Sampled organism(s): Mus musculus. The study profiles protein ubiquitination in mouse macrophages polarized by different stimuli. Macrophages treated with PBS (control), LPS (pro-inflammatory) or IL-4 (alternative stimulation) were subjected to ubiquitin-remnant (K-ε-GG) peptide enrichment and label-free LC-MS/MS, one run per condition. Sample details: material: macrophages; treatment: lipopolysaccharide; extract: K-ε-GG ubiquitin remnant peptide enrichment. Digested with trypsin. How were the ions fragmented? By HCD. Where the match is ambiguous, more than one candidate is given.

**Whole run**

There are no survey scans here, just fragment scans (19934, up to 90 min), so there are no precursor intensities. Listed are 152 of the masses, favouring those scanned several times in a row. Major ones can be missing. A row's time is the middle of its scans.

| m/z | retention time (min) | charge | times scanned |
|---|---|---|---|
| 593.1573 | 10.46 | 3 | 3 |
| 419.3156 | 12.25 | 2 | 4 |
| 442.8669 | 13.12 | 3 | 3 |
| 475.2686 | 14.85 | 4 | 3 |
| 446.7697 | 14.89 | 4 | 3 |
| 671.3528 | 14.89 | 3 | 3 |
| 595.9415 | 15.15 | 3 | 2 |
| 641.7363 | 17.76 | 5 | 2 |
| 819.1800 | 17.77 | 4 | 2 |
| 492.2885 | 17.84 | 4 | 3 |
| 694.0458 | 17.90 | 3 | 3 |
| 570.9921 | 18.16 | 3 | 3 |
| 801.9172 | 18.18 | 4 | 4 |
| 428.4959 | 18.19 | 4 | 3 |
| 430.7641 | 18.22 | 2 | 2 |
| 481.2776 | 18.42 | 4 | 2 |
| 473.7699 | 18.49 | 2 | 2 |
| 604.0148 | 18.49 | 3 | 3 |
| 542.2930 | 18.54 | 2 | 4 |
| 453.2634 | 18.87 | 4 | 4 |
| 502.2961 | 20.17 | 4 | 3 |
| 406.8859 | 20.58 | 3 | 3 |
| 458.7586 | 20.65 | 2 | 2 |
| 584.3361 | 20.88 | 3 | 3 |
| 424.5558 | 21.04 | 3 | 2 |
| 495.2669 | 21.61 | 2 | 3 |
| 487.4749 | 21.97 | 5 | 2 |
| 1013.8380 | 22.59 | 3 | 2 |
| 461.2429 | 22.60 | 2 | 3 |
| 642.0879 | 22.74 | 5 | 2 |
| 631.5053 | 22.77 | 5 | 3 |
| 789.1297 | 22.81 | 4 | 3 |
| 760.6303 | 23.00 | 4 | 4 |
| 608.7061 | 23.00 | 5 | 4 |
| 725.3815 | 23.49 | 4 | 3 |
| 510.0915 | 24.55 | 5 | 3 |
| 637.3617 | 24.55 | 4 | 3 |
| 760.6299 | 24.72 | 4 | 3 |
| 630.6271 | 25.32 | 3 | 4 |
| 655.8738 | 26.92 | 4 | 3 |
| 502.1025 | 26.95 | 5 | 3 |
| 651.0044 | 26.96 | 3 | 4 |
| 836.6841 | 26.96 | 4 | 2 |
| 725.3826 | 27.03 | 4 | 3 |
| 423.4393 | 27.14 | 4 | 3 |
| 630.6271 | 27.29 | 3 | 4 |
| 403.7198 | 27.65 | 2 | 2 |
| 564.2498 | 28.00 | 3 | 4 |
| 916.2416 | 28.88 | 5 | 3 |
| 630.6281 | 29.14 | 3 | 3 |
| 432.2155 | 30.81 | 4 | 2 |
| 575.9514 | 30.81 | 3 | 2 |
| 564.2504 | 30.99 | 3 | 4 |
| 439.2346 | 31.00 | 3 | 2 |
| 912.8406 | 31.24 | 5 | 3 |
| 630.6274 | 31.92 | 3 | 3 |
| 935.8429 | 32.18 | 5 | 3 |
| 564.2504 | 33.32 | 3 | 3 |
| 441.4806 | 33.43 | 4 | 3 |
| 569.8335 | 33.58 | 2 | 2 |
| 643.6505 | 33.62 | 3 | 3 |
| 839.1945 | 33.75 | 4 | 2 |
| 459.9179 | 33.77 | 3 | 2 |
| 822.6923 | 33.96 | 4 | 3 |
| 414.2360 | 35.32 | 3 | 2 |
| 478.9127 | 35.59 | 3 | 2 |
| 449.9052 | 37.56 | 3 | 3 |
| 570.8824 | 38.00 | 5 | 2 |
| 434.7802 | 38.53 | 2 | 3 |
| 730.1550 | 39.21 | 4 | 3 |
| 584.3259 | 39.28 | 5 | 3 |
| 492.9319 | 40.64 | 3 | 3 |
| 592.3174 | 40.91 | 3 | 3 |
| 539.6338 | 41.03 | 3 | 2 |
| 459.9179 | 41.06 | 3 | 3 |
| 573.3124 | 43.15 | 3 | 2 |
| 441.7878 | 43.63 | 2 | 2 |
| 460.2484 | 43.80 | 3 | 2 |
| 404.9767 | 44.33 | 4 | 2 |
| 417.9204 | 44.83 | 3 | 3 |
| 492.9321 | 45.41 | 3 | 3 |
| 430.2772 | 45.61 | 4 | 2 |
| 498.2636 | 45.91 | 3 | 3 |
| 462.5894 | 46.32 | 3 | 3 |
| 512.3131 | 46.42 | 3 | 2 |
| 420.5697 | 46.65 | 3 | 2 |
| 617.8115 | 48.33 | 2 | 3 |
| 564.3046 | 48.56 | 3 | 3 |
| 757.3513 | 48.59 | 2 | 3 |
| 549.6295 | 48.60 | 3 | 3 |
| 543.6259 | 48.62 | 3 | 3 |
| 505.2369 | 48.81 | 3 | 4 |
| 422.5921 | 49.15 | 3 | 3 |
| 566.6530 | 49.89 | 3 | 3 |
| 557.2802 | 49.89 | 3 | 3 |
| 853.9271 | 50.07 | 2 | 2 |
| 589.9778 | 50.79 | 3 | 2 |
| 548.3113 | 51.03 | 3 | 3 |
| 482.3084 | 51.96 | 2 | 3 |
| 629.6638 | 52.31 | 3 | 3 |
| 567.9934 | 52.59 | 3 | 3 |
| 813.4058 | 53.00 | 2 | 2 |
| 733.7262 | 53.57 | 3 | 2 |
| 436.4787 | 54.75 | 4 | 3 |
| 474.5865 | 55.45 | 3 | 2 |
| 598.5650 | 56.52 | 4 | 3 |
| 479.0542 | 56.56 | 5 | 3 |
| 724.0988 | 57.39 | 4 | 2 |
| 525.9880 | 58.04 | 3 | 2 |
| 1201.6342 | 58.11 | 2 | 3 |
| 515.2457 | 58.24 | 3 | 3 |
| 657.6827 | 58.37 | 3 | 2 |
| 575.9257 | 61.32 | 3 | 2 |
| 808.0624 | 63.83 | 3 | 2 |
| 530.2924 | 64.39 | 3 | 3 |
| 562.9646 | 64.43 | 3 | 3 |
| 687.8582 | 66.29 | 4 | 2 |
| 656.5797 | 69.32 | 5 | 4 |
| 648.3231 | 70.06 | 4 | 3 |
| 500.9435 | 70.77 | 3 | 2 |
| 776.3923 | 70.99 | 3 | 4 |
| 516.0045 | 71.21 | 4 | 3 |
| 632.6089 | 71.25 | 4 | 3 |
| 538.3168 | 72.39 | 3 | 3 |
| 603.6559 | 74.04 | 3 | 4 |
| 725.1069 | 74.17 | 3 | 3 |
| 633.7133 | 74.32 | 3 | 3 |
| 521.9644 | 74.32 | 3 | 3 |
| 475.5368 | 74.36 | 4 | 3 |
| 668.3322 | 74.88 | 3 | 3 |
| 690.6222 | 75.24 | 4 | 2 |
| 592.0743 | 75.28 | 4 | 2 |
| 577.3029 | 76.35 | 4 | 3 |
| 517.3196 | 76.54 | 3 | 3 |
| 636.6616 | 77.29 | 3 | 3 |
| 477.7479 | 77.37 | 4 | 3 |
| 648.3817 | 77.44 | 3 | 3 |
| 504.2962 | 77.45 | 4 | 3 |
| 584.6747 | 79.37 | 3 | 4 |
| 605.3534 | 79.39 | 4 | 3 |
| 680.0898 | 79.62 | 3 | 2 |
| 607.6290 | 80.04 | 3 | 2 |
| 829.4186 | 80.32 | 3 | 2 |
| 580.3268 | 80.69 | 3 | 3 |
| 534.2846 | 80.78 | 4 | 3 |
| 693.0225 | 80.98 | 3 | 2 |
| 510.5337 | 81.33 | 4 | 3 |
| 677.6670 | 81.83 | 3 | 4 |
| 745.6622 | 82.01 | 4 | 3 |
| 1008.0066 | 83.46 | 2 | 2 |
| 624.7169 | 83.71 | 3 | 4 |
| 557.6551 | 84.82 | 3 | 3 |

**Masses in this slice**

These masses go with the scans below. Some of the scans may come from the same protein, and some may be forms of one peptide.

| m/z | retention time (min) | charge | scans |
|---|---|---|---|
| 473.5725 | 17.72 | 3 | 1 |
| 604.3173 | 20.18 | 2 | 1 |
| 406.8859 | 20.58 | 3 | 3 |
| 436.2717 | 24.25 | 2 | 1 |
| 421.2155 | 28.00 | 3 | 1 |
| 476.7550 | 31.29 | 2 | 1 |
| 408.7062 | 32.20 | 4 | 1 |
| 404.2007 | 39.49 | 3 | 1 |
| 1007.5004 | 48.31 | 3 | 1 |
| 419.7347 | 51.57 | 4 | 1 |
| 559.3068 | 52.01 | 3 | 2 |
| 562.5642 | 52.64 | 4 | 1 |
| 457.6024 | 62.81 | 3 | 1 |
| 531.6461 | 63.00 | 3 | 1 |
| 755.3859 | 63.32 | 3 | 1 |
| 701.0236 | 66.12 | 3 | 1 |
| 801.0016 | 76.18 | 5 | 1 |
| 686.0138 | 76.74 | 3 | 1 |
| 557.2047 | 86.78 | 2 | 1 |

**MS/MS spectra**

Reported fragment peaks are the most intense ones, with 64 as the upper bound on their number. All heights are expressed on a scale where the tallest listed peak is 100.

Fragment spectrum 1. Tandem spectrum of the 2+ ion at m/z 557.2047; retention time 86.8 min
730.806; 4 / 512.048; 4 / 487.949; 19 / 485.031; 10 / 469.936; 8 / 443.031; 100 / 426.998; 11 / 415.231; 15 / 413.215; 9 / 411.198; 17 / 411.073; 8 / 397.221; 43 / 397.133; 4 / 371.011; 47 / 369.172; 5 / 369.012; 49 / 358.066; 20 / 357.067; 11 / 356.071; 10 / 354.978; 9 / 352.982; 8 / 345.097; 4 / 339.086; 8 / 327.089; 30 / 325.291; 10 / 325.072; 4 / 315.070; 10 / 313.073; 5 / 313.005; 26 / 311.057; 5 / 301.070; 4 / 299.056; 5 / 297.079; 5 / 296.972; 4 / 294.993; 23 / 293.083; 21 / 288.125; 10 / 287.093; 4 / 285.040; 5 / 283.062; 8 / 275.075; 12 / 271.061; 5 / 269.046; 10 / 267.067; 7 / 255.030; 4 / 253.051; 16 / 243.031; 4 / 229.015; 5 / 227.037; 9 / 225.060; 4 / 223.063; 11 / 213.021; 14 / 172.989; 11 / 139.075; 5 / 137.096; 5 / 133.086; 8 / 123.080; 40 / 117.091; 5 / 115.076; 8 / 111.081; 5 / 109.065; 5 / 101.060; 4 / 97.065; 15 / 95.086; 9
Proposed peptide: no peptide assigned

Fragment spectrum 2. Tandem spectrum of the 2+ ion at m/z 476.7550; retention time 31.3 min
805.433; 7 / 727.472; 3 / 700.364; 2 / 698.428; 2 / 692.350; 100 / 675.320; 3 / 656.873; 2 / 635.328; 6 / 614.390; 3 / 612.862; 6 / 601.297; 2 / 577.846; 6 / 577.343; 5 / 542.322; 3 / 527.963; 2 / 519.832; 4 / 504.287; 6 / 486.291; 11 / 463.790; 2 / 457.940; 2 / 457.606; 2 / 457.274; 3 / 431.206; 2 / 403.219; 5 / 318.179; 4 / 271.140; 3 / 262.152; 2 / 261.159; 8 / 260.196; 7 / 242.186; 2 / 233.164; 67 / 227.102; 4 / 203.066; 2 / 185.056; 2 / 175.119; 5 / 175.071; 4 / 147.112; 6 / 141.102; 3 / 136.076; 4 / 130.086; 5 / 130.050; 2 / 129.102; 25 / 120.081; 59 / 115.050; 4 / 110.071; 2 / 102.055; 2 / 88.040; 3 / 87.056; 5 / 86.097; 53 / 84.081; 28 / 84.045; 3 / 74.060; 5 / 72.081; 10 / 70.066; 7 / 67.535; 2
Proposed peptide: FIGMK(+114.04)SR
How sure: firm
Next best: none in contention
From: Argininosuccinate synthase (Ass1, P16460)
Ion assignments: y5 (692.35); a2 (233.16); imm(F) (120.08); imm(L/I) (86.10); b2 (261.16); y6 (805.43); y3 (504.29); y4 (635.33); y1 (175.12); y6 2+ (403.22); b3 (318.18); y5-NH3 (675.32); y2 (262.15); b4-H2O (431.21)

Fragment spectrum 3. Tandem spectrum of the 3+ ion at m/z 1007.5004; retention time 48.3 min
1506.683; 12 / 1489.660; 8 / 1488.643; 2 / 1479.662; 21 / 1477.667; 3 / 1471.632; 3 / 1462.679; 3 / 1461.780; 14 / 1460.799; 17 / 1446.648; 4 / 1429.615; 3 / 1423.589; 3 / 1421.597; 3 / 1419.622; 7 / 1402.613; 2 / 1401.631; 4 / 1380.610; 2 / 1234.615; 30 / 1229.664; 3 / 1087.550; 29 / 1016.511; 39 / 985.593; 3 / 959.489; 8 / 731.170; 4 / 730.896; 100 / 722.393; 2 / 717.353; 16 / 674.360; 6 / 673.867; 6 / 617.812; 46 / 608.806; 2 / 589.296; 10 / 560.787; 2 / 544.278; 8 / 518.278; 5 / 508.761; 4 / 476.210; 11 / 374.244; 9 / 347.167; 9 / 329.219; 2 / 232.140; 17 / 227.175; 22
Proposed peptide: none found

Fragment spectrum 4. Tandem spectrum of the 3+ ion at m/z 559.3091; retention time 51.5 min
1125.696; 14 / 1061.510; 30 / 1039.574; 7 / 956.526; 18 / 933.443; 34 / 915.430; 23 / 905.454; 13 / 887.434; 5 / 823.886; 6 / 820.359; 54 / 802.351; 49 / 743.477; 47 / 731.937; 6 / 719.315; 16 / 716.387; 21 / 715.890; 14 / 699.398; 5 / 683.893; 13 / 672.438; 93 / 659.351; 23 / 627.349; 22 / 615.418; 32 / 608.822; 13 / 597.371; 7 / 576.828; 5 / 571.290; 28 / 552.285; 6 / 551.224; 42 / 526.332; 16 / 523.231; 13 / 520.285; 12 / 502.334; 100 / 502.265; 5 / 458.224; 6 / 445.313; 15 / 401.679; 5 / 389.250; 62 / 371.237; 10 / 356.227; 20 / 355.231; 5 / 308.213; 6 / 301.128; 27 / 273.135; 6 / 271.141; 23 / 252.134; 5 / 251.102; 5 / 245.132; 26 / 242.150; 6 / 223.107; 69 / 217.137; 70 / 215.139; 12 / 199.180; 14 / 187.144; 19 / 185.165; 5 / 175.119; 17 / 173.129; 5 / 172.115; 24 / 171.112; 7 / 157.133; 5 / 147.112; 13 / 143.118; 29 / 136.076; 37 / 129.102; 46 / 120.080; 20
Proposed peptide: SYYHPATLAGILK(+114.04)K
How sure: firm
Next best: none in contention
From: Collagenase 3 (Mmp13, P33435)
Ion assignments: y3 (502.33); y5 (672.44); a2 (223.11); y2 (389.25); b7 (820.36); b7-H2O (802.35); y6 (743.48); y1-H2O (129.10); b4 (551.22); imm(Y) (136.08); b8 (933.44); y4 (615.42); b10 (1061.51); internal GI-CO (143.12); internal YH (301.13); b8-H2O (915.43); internal LK(+114.04) (356.23); internal TL-CO (187.14); b6 (719.32); internal GILK(+114.04) (526.33); y10 (1125.70); a4 (523.23); a8 (905.45); y1 (147.11); internal TL (215.14); y2-H2O (371.24); internal GI (171.11); internal LAG (242.15); b8-H2O 2+ (458.22); internal YH-CO (273.14); y4 2+ (308.21); internal LAGI (355.23); b7-H2O 2+ (401.68); b2 (251.10)

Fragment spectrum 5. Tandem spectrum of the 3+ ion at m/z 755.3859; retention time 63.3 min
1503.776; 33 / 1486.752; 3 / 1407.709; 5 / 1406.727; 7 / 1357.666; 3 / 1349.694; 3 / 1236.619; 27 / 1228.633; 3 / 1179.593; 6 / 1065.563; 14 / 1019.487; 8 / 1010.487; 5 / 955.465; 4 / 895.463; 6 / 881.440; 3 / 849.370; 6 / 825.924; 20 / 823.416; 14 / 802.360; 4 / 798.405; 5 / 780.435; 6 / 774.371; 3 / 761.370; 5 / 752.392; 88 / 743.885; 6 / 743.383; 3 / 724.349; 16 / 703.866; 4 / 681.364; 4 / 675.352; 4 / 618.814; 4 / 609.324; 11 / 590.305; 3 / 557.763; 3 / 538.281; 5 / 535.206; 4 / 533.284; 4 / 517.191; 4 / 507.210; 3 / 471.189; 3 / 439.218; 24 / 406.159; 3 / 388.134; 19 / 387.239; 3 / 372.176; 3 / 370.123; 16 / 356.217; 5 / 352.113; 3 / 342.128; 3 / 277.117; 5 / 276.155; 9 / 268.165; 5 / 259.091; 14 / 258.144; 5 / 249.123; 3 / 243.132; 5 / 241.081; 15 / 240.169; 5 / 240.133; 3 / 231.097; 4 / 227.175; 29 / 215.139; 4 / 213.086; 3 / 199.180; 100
Proposed peptide: LIEEEFPGIGNK(+114.04)VDAVYEK
How sure: firm
Next best: none in contention
From: Collagenase 3 (Mmp13, P33435)
Ion assignments: a2 (199.18); y13 2+ (752.39); y13 (1503.78); b2 (227.18); y10 (1236.62); y3 (439.22); y14 2+ (825.92); internal EEE (388.13); y6 (724.35); internal EEE-H2O (370.12); internal EE-H2O (241.08); y7 (823.42); internal EE (259.09); y8 (1065.56); y5 (609.32); y2 (276.16); y17 2+ (1019.49); y12 (1406.73); y13-NH3 2+ (743.89); y9 (1179.59); y4 (538.28); b3 (356.22); internal PGI (268.17); internal IE (243.13); y2-H2O (258.14); internal EF (277.12); y17-H2O 2+ (1010.49); b6 (761.37); internal IE-CO (215.14); internal EE-CO (231.10); internal PGIGNK(+114.04) (681.36); y10 2+ (618.81); internal EEEF (535.21); y8 2+ (533.28); y11 2+ (675.35); y12 2+ (703.87); y13-H2O 2+ (743.38); internal IEE (372.18); internal EF-CO (249.12); y11 (1349.69); internal EEF (406.16); y9 2+ (590.31); y13-NH3 (1486.75); y15-H2O 2+ (881.44)

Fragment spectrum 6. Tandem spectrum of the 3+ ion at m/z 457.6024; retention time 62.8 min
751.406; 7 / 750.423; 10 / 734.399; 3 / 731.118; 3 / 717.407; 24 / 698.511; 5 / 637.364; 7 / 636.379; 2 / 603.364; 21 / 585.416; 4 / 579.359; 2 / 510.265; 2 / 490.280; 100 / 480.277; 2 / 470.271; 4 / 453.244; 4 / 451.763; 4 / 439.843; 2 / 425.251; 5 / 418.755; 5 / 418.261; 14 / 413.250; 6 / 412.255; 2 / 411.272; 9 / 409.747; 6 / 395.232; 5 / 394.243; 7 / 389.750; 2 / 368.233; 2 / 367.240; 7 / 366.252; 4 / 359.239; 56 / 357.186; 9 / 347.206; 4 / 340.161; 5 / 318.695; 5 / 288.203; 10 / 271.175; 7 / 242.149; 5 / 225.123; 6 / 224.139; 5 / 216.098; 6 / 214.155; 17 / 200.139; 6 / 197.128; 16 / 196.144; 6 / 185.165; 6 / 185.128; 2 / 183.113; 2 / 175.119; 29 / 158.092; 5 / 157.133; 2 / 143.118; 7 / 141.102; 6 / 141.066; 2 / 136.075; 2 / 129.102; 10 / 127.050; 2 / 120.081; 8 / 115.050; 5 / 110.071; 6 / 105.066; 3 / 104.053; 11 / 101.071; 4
Proposed peptide: QLGLK(+114.04)NIMALR
How sure: firm
Next best: none in contention
From: Methylenetetrahydrofolate reductase (NADPH) (Mthfr, Q9WU20)
Ion assignments: y4 (490.28); y3 (359.24); y1 (175.12); y6 (717.41); y5 (603.36); a2 (214.16); imm(M) (104.05); y2 (288.20); b6-H2O (750.42); internal K(+114.04)N (357.19); a3 (271.18); b6-NH3 (751.41); b5-NH3 (637.36); b4-H2O (394.24); internal GLK(+114.04) (413.25); b2-NH3 (225.12); b2-H2O (224.14); b4-NH3 (395.23); b2 (242.15); y1-NH3 (158.09); b5-H2O 2+ (318.70); internal LK(+114.04)N (470.27); a1 (101.07); internal AL-CO (157.13); b5-H2O (636.38); b4 (412.26); internal AL (185.13); y7 2+ (480.28)

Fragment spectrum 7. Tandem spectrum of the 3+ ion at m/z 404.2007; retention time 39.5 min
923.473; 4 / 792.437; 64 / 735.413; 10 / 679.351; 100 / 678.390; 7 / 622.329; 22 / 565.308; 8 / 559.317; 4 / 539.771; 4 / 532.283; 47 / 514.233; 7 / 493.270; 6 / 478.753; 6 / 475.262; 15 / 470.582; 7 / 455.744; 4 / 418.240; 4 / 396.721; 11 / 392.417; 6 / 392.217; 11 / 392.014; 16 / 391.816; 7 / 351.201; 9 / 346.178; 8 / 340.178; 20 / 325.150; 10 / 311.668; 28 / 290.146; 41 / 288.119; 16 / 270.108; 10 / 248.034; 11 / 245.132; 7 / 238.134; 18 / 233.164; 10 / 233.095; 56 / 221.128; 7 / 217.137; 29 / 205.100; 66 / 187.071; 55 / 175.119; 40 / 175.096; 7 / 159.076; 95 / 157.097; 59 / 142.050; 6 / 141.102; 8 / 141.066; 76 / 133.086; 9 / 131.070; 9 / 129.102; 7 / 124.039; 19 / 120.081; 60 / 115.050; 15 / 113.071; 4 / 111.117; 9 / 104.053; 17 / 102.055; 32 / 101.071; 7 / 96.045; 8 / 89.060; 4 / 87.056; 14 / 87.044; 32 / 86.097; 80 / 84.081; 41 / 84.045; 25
Proposed peptide: GETMIFK(+114.04)DR
How sure: firm
Next best: none in contention
From: Collagenase 3 (Mmp13, P33435)
Ion assignments: y4 (679.35); a2 (159.08); imm(L/I) (86.10); internal TM-CO (205.10); y5 (792.44); imm(F) (120.08); internal TM (233.10); b2 (187.07); y3 (532.28); y2 (290.15); y1 (175.12); imm(E) (102.06); internal MI-CO (217.14); imm(E-H2O) (84.05); y4 2+ (340.18); imm(M) (104.05); b3 (288.12); y5 2+ (396.72); b3-H2O (270.11); internal TMI (346.18); b5-H2O (514.23); internal MI (245.13); y6 (923.47)

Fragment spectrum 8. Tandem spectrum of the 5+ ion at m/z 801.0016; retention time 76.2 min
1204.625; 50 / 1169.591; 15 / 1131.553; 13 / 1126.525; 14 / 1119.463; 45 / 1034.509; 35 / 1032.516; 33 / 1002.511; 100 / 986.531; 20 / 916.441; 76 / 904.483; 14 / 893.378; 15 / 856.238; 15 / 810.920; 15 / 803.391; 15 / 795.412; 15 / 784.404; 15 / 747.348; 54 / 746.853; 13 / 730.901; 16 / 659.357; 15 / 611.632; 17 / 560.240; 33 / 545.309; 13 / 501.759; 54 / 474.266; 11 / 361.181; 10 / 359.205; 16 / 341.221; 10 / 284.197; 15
Proposed peptide: LHPQQVEAELFLTK(+114.04)SFWPELPNHVDAAYEHPSR picked at isotope +1
How sure: tentative
Next best: none in contention
From: Collagenase 3 (Mmp13, P33435), if the peptide is right
Ion assignments: y16 2+ (916.44); b9 (1032.52); y3 (359.21); y14 2+ (803.39); y19 2+ (1126.53); y13 2+ (746.85)

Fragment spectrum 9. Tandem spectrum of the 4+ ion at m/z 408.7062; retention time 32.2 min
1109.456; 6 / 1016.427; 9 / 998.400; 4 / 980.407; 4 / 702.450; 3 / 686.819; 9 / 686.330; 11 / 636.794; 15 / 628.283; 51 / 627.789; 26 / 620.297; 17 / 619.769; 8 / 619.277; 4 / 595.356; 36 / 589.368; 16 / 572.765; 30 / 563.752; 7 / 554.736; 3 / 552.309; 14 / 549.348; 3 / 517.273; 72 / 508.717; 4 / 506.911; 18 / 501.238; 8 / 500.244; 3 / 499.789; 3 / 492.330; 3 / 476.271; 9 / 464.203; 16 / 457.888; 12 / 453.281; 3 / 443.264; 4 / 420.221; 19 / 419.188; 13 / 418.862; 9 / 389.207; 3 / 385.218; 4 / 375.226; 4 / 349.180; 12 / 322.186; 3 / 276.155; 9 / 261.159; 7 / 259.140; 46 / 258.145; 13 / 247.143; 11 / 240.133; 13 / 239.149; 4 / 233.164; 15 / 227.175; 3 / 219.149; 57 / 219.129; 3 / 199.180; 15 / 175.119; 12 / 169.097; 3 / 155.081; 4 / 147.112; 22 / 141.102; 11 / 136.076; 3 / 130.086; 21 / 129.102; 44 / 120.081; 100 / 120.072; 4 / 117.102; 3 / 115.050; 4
Proposed peptide: no peptide assigned

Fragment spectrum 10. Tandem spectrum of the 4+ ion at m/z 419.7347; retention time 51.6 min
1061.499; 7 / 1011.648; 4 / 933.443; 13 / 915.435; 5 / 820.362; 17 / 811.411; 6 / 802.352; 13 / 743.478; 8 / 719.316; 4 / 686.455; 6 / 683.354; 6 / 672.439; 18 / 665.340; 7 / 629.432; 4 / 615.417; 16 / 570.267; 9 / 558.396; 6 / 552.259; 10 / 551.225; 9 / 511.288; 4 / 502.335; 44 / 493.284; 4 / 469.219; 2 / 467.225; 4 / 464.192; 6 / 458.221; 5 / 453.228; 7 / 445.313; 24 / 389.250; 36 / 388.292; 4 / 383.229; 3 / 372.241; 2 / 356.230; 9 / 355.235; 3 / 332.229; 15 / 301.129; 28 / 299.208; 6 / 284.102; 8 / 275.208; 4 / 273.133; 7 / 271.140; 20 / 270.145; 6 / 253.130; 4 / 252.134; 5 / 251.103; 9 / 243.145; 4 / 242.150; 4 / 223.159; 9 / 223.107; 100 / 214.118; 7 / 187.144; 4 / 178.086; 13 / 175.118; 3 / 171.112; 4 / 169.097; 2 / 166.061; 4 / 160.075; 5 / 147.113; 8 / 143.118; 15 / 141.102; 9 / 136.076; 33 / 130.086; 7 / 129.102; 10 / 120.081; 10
The same neutral mass as scan 4, at another charge and at about the same time. Shared peaks include that scan's b8, b10, y1, y2, y3, y4, y5 and y6.
Proposed peptide: SYYHPATLAGILK(+114.04)K
How sure: firm
Next best: none in contention
From: Collagenase 3 (Mmp13, P33435)
Ion assignments: a2 (223.11); y3 (502.34); y2 (389.25); imm(Y) (136.08); internal YH (301.13); y5 (672.44); b7 (820.36); y4 (615.42); internal GI-CO (143.12); b8 (933.44); b7-H2O (802.35); y1-H2O (129.10); b4 (551.23); internal LK(+114.04) (356.23); internal PA-CO (141.10); b2 (251.10); y6 (743.48); y1 (147.11); b10 (1061.50); y1-NH3 (130.09); internal YH-CO (273.13); internal PAT (270.15); internal YYH (464.19); internal PAT-H2O (252.13); b8-H2O (915.44); b8-H2O 2+ (458.22); internal GI (171.11); internal PATLAG (511.29); b6 (719.32); b8 2+ (467.23); internal LAG (242.15); internal PATL (383.23); internal LAGI (355.24); internal PA (169.10); internal YHPA (469.22); y6 2+ (372.24)

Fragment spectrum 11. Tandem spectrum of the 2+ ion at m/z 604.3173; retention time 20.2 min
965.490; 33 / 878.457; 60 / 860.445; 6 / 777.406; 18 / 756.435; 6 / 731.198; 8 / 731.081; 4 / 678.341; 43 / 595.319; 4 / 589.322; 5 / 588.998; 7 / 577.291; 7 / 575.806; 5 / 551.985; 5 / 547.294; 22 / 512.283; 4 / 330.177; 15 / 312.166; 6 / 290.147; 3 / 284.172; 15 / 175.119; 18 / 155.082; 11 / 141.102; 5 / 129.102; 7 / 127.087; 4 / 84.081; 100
Proposed peptide: K(+114.04)STVTSTVDR
How sure: firm
Next best: none in contention
From: Collagenase 3 (Mmp13, P33435)
Ion assignments: y8 (878.46); y6 (678.34); y9 (965.49); y1 (175.12); y7 (777.41); b2 (330.18); y5 (577.29); y8-H2O (860.45); b2-H2O (312.17); b4-H2O (512.28); y2 (290.15)

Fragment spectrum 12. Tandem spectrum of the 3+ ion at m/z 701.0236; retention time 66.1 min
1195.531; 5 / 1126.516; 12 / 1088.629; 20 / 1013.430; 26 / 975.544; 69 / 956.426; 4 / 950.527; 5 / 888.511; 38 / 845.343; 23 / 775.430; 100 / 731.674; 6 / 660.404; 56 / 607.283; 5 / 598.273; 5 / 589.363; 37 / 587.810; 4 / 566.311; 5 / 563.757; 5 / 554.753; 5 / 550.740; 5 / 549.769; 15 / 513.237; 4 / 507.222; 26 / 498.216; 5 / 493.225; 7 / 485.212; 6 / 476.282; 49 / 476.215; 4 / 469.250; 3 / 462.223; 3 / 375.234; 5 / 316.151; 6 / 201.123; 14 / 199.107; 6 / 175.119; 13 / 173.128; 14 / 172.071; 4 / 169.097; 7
Proposed peptide: TPEK(+114.04)C(+57.02)DPALSLDAITSLR
How sure: firm
Next best: none in contention
From: Collagenase 3 (Mmp13, P33435)
Ion assignments: y7 (775.43); y9 (975.54); y6 (660.40); y4 (476.28); y8 (888.51); y5 (589.36); b8 (1013.43); b8 2+ (507.22); b6 (845.34); y10 (1088.63); internal LS-CO (173.13); internal LS (201.12); y1 (175.12); b9 (1126.52); internal PA (169.10); b2 (199.11); internal SLD (316.15); b9 2+ (563.76); b8-H2O 2+ (498.22); b10-H2O 2+ (598.27); y3 (375.23); b10-H2O (1195.53); b9-H2O 2+ (554.75); b10 2+ (607.28)

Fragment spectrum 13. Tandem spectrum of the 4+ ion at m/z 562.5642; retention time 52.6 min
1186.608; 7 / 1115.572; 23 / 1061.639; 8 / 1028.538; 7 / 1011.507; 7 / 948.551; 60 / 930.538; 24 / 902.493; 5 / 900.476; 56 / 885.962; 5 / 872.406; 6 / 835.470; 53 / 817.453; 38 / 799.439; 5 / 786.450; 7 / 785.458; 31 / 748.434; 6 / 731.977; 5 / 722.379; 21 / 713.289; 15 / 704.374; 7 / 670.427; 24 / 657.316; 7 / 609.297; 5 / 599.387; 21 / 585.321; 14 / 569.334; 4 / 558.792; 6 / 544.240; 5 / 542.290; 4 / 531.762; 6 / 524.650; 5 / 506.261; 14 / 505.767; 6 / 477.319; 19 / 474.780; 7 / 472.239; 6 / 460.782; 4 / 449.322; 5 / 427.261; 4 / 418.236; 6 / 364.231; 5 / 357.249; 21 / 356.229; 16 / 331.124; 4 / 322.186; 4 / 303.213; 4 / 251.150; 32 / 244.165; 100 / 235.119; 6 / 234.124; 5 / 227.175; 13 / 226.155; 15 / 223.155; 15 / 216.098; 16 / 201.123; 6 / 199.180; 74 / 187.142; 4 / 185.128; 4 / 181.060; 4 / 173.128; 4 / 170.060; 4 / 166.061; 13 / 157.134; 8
Proposed peptide: LIIHPSSSLLASQDDAK(+114.04)LPK
How sure: firm
Next best: none in contention
From: E3 ubiquitin-protein ligase RNF216 (Rnf216, P58283)
Ion assignments: y2 (244.17); a2 (199.18); b9 (948.55); y7 (900.48); b8 (835.47); b8-H2O (817.45); internal IH (251.15); y6 (785.46); y5 (670.43); b9-H2O (930.54); y9 (1115.57); y3 (357.25); y4 (599.39); b4 (477.32); internal SQ (216.10); internal K(+114.04)L (356.23); y2-H2O (226.16); internal IH-CO (223.16); internal PSSSLL (585.32); y8-NH3 2+ (506.26); b2 (227.18); internal LA-CO (157.13); b10 (1061.64); y10 (1186.61); y8-NH3 (1011.51); y8 (1028.54); b9 2+ (474.78); internal HP (235.12); y8-H2O 2+ (505.77); b7 (748.43); internal SL (201.12); internal PSSSL (472.24); b8 2+ (418.24); internal DDAK(+114.04) (544.24); y16 2+ (885.96); a4 (449.32); internal SQD (331.12); internal DAK(+114.04)L (542.29); internal LA (185.13); internal SL-CO (173.13)

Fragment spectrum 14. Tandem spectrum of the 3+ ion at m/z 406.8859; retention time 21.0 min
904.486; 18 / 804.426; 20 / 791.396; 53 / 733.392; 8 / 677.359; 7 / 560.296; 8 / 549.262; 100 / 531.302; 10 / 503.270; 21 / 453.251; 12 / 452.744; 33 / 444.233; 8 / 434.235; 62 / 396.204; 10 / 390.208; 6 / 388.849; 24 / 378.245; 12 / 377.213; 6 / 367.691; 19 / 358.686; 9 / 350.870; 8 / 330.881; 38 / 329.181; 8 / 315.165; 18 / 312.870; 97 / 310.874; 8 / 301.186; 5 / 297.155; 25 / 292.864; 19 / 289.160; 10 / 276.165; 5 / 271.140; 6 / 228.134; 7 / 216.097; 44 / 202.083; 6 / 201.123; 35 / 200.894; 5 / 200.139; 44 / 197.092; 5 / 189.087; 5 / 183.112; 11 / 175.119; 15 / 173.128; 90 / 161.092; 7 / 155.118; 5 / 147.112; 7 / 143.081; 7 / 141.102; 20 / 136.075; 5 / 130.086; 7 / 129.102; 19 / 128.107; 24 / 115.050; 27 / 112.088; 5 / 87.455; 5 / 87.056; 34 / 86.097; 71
Proposed peptide: VTNIK(+114.04)DGTTR
How sure: firm
Next best: none in contention
From: Argininosuccinate synthase (Ass1, P16460)
Ion assignments: y5 (549.26); a2 (173.13); imm(L/I) (86.10); y4 (434.24); y6 (791.40); internal TN (216.10); internal NI-CO (200.14); b2 (201.12); imm(N) (87.06); y7 2+ (452.74); b3-H2O (297.16); b3 (315.17); y7 (904.49); y1 (175.12); b2-H2O (183.11); y6 2+ (396.20); y9 2+ (560.30); internal TNI (329.18); y7-NH3 2+ (444.23); internal NI (228.13); y3 (377.21); y2 (276.17); imm(R-NH3) (112.09)

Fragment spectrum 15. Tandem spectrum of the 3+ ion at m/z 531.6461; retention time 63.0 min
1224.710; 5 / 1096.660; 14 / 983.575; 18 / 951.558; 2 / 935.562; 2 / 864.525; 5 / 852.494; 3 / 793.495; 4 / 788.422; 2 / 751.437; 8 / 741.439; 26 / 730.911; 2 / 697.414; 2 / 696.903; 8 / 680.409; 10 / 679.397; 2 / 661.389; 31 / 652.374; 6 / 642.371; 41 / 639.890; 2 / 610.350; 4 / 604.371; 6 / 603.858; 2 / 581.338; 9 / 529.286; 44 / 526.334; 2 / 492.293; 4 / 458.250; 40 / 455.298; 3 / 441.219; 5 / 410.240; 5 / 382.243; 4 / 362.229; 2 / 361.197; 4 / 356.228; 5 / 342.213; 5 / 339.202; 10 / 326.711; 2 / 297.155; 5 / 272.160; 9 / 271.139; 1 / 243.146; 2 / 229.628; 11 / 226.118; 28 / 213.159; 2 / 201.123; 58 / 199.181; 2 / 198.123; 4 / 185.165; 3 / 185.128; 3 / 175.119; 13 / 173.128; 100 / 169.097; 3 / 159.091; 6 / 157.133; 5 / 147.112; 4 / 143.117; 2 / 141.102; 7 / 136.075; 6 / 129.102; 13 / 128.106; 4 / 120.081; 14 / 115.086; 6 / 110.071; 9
Proposed peptide: SLAPQIK(+114.04)VIAPWR
How sure: firm
Next best: none in contention
From: Argininosuccinate synthase (Ass1, P16460)
Ion assignments: a2 (173.13); b2 (201.12); y4 (529.29); y5 (642.37); y3 (458.25); y10 2+ (661.39); internal PQ (226.12); y6 (741.44); y7 (983.58); y8 (1096.66); y1 (175.12); y3 2+ (229.63); internal PQIK(+114.04)V (680.41); internal PQI (339.20); internal PQIK(+114.04) (581.34); b3 (272.16); y11 2+ (696.90); internal AP-CO (141.10); imm(W) (159.09); y3-NH3 (441.22); internal LAPQ (410.24); internal IK(+114.04) (356.23); internal LA-CO (157.13); internal APQ (297.16); internal K(+114.04)V (342.21); y9 (1224.71); y7 2+ (492.29); internal PQ-CO (198.12); y2 (361.20); b6 (610.35); internal PQIK(+114.04)VI (793.50); internal IK(+114.04)V (455.30); internal AP (169.10); b7 (852.49); internal LA (185.13); internal VI-CO (185.17); internal K(+114.04)VIA (526.33); b8 (951.56); internal VI (213.16)

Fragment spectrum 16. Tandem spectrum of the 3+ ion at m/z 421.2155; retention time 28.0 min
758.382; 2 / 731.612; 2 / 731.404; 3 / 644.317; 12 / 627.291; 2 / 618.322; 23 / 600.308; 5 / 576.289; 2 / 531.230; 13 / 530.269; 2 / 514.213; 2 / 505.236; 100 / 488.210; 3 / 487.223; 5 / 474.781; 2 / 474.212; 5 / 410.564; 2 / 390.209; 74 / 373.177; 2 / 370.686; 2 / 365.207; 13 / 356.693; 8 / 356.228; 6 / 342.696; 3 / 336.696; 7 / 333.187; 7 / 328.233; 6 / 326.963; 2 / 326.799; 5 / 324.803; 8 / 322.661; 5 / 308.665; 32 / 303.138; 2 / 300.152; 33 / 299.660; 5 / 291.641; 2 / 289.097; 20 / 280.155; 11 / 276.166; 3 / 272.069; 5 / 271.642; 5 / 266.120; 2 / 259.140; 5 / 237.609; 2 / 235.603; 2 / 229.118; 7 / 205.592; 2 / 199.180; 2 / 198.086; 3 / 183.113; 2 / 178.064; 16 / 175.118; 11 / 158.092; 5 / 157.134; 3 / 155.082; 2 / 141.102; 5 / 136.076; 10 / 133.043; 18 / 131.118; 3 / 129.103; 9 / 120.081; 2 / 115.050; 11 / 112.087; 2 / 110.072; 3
Proposed peptide: C(+57.02)QK(+114.04)LLDGGTR
How sure: firm
Next best: none in contention
From: Ribonuclease P protein subunit p20 (Pop7, Q9DCH2)
Ion assignments: y5 (505.24); y4 (390.21); y6 (618.32); b2 (289.10); a1 (133.04); b3 (531.23); b4 (644.32); internal GG (115.05); y1 (175.12); y3 (333.19); internal LD (229.12); internal K(+114.04)L-CO (328.23); internal K(+114.04)L (356.23); y6-H2O (600.31); y5-H2O (487.22); b2-NH3 (272.07); y2-NH3 (259.14); y1-NH3 (158.09); b4 2+ (322.66); y7 (731.40); y5-NH3 (488.21); y2 (276.17); imm(R-NH3) (112.09); b3 2+ (266.12); y4-NH3 (373.18); b4-NH3 (627.29); b3-NH3 (514.21); b5-NH3 2+ (370.69)

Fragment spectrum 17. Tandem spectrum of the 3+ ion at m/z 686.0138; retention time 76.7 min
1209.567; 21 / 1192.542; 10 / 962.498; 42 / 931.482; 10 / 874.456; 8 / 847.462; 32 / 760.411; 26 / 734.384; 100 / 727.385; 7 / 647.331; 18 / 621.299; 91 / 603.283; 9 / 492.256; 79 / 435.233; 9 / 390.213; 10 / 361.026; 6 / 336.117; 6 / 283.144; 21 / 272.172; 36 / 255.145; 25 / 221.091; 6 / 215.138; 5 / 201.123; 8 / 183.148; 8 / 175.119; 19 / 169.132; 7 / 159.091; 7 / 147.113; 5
Proposed peptide: K(+114.04)FWALNGYDILEGYPR
How sure: firm
Next best: none in contention
From: Collagenase 3 (Mmp13, P33435)
Ion assignments: y6 (734.38); y5 (621.30); y4 (492.26); y8 (962.50); y2 (272.17); y7 (847.46); b5 (760.41); y2-NH3 (255.15); b9 (1209.57); y1 (175.12); b4 (647.33); b7 (931.48); b2 (390.21); b9-NH3 (1192.54); y3 (435.23); y5-H2O (603.28); b6 (874.46); imm(W) (159.09); internal GYD (336.12); internal GY (221.09)

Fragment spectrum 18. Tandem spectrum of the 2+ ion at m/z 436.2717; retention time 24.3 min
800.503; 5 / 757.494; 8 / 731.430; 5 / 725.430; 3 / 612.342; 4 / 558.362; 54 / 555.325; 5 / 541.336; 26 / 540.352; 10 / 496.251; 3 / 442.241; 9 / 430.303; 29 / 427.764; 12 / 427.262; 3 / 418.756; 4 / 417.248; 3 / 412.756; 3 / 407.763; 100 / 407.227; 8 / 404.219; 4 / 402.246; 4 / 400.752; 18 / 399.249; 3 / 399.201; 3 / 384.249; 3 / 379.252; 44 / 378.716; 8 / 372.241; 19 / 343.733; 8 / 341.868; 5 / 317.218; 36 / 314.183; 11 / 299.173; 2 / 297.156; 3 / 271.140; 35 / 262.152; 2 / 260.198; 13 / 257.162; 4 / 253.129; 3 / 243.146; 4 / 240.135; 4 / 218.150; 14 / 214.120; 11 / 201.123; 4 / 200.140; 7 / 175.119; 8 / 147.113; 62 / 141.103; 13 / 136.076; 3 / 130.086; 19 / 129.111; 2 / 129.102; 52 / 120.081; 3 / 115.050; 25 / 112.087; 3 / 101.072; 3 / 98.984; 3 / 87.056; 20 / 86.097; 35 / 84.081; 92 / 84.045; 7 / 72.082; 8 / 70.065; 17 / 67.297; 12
Proposed peptide: AK(+114.04)QLGLK
How sure: firm
Next best: none in contention
From: Methylenetetrahydrofolate reductase (NADPH) (Mthfr, Q9WU20) (or a close relative)
Ion assignments: imm(K-NH3) (84.08); y1 (147.11); y5 (558.36); y1-H2O (129.10); y3 (317.22); imm(L/I) (86.10); y4 (430.30); y5-NH3 (541.34); y1-NH3 (130.09); y6 2+ (400.75); y2 (260.20); b2 (314.18); b3 (442.24); imm(Q-NH3) (84.05); b4 (555.33); y6 (800.50); b5 (612.34); precursor-H2O 2+ (427.26); b2-NH3 (297.16); imm(Q) (101.07); b6 (725.43); internal QLG (299.17)

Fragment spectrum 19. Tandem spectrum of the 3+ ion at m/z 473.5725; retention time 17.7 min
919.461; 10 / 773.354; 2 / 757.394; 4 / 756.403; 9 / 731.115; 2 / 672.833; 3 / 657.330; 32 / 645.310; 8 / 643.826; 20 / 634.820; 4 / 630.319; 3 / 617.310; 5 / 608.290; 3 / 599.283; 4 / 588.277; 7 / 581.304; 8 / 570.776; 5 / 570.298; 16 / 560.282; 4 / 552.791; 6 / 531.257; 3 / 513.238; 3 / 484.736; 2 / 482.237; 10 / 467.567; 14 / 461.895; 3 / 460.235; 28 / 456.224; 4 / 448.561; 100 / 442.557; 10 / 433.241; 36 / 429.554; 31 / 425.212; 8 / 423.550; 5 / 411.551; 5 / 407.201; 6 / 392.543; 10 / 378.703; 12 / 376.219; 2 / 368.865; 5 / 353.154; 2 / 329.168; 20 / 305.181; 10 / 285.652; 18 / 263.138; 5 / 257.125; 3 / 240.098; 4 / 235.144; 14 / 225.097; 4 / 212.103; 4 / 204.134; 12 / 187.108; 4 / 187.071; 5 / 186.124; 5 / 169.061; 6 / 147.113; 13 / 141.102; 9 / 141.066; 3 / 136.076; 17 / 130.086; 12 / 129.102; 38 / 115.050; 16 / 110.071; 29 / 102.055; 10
Proposed peptide: EGAK(+114.04)YVSHGATGK
How sure: firm
Next best: none in contention
From: Argininosuccinate synthase (Ass1, P16460)
Ion assignments: y1-H2O (129.10); y5 (433.24); y7 (657.33); imm(H) (110.07); y9 2+ (460.24); y7 2+ (329.17); y6 2+ (285.65); imm(Y) (136.08); y6 (570.30); internal YV-CO (235.14); precursor-H2O 3+ (467.57); y1 (147.11); y1-NH3 (130.09); y8 2+ (378.70); y2 (204.13); y3 (305.18); y9 (919.46); a1 (102.06); b4-H2O (482.24); y8 (756.40); b7 2+ (425.21); y10 2+ (581.30); b2-H2O (169.06); y11 3+ (411.55); y2-H2O (186.12); internal YV (263.14); b2 (187.07); internal SH (225.10); b3-H2O (240.10); b11-H2O 2+ (599.28); y2-NH3 (187.11); b11 2+ (608.29); b9-H2O 2+ (513.24); b8-H2O 2+ (484.74); y4 (376.22); internal SHGA (353.15)

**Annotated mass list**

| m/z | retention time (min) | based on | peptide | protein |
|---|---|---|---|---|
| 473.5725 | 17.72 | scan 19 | EGAK(+114.04)YVSHGATGK | Ass1 |
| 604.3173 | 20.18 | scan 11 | K(+114.04)STVTSTVDR | Mmp13 |
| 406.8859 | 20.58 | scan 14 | VTNIK(+114.04)DGTTR | Ass1 |
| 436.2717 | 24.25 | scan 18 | AK(+114.04)QLGLK | Mthfr (or a close relative) |
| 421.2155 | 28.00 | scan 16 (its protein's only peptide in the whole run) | C(+57.02)QK(+114.04)LLDGGTR | Pop7 (rests on one peptide) |
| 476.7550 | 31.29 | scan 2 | FIGMK(+114.04)SR | Ass1 |
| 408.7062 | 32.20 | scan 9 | unlabelled | - |
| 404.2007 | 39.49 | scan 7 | GETMIFK(+114.04)DR | Mmp13 |
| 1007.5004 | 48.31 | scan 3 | unlabelled | - |
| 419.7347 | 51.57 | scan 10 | SYYHPATLAGILK(+114.04)K | Mmp13 |
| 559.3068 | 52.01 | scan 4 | SYYHPATLAGILK(+114.04)K | Mmp13 |
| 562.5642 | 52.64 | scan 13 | LIIHPSSSLLASQDDAK(+114.04)LPK | Rnf216 |
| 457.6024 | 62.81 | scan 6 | QLGLK(+114.04)NIMALR | Mthfr |
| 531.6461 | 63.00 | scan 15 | SLAPQIK(+114.04)VIAPWR | Ass1 |
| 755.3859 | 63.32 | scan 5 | LIEEEFPGIGNK(+114.04)VDAVYEK | Mmp13 |
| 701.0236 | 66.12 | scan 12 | TPEK(+114.04)C(+57.02)DPALSLDAITSLR | Mmp13 |
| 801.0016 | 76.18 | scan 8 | LHPQQVEAELFLTK(+114.04)SFWPELPNHVDAAYEHPSR picked at isotope +1 (uncertain) | Mmp13, if the peptide is right |
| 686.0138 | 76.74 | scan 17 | K(+114.04)FWALNGYDILEGYPR | Mmp13 |
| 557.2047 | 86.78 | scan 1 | unlabelled | - |

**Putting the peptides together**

- Scans 2, 14, 15 and 19: 4 peptides of Argininosuccinate synthase (Ass1, P16460). These scans cover residues 109-121, 134-146, 235-244 and 273-279 of its 412 residues.
- Scans 4, 5, 7, 10, 11, 12 and 17: 6 peptides of Collagenase 3 (Mmp13, P33435). These scans cover residues 46-68, 281-307, 354-369 and 420-438 of its 472 residues. Scan 8 may belong here too.
- Scans 6 and 18: 2 peptides of Methylenetetrahydrofolate reductase (NADPH) (Mthfr, Q9WU20). These scans cover residues 144-156 of its 654 residues. 1 of the peptides could also come from a close relative.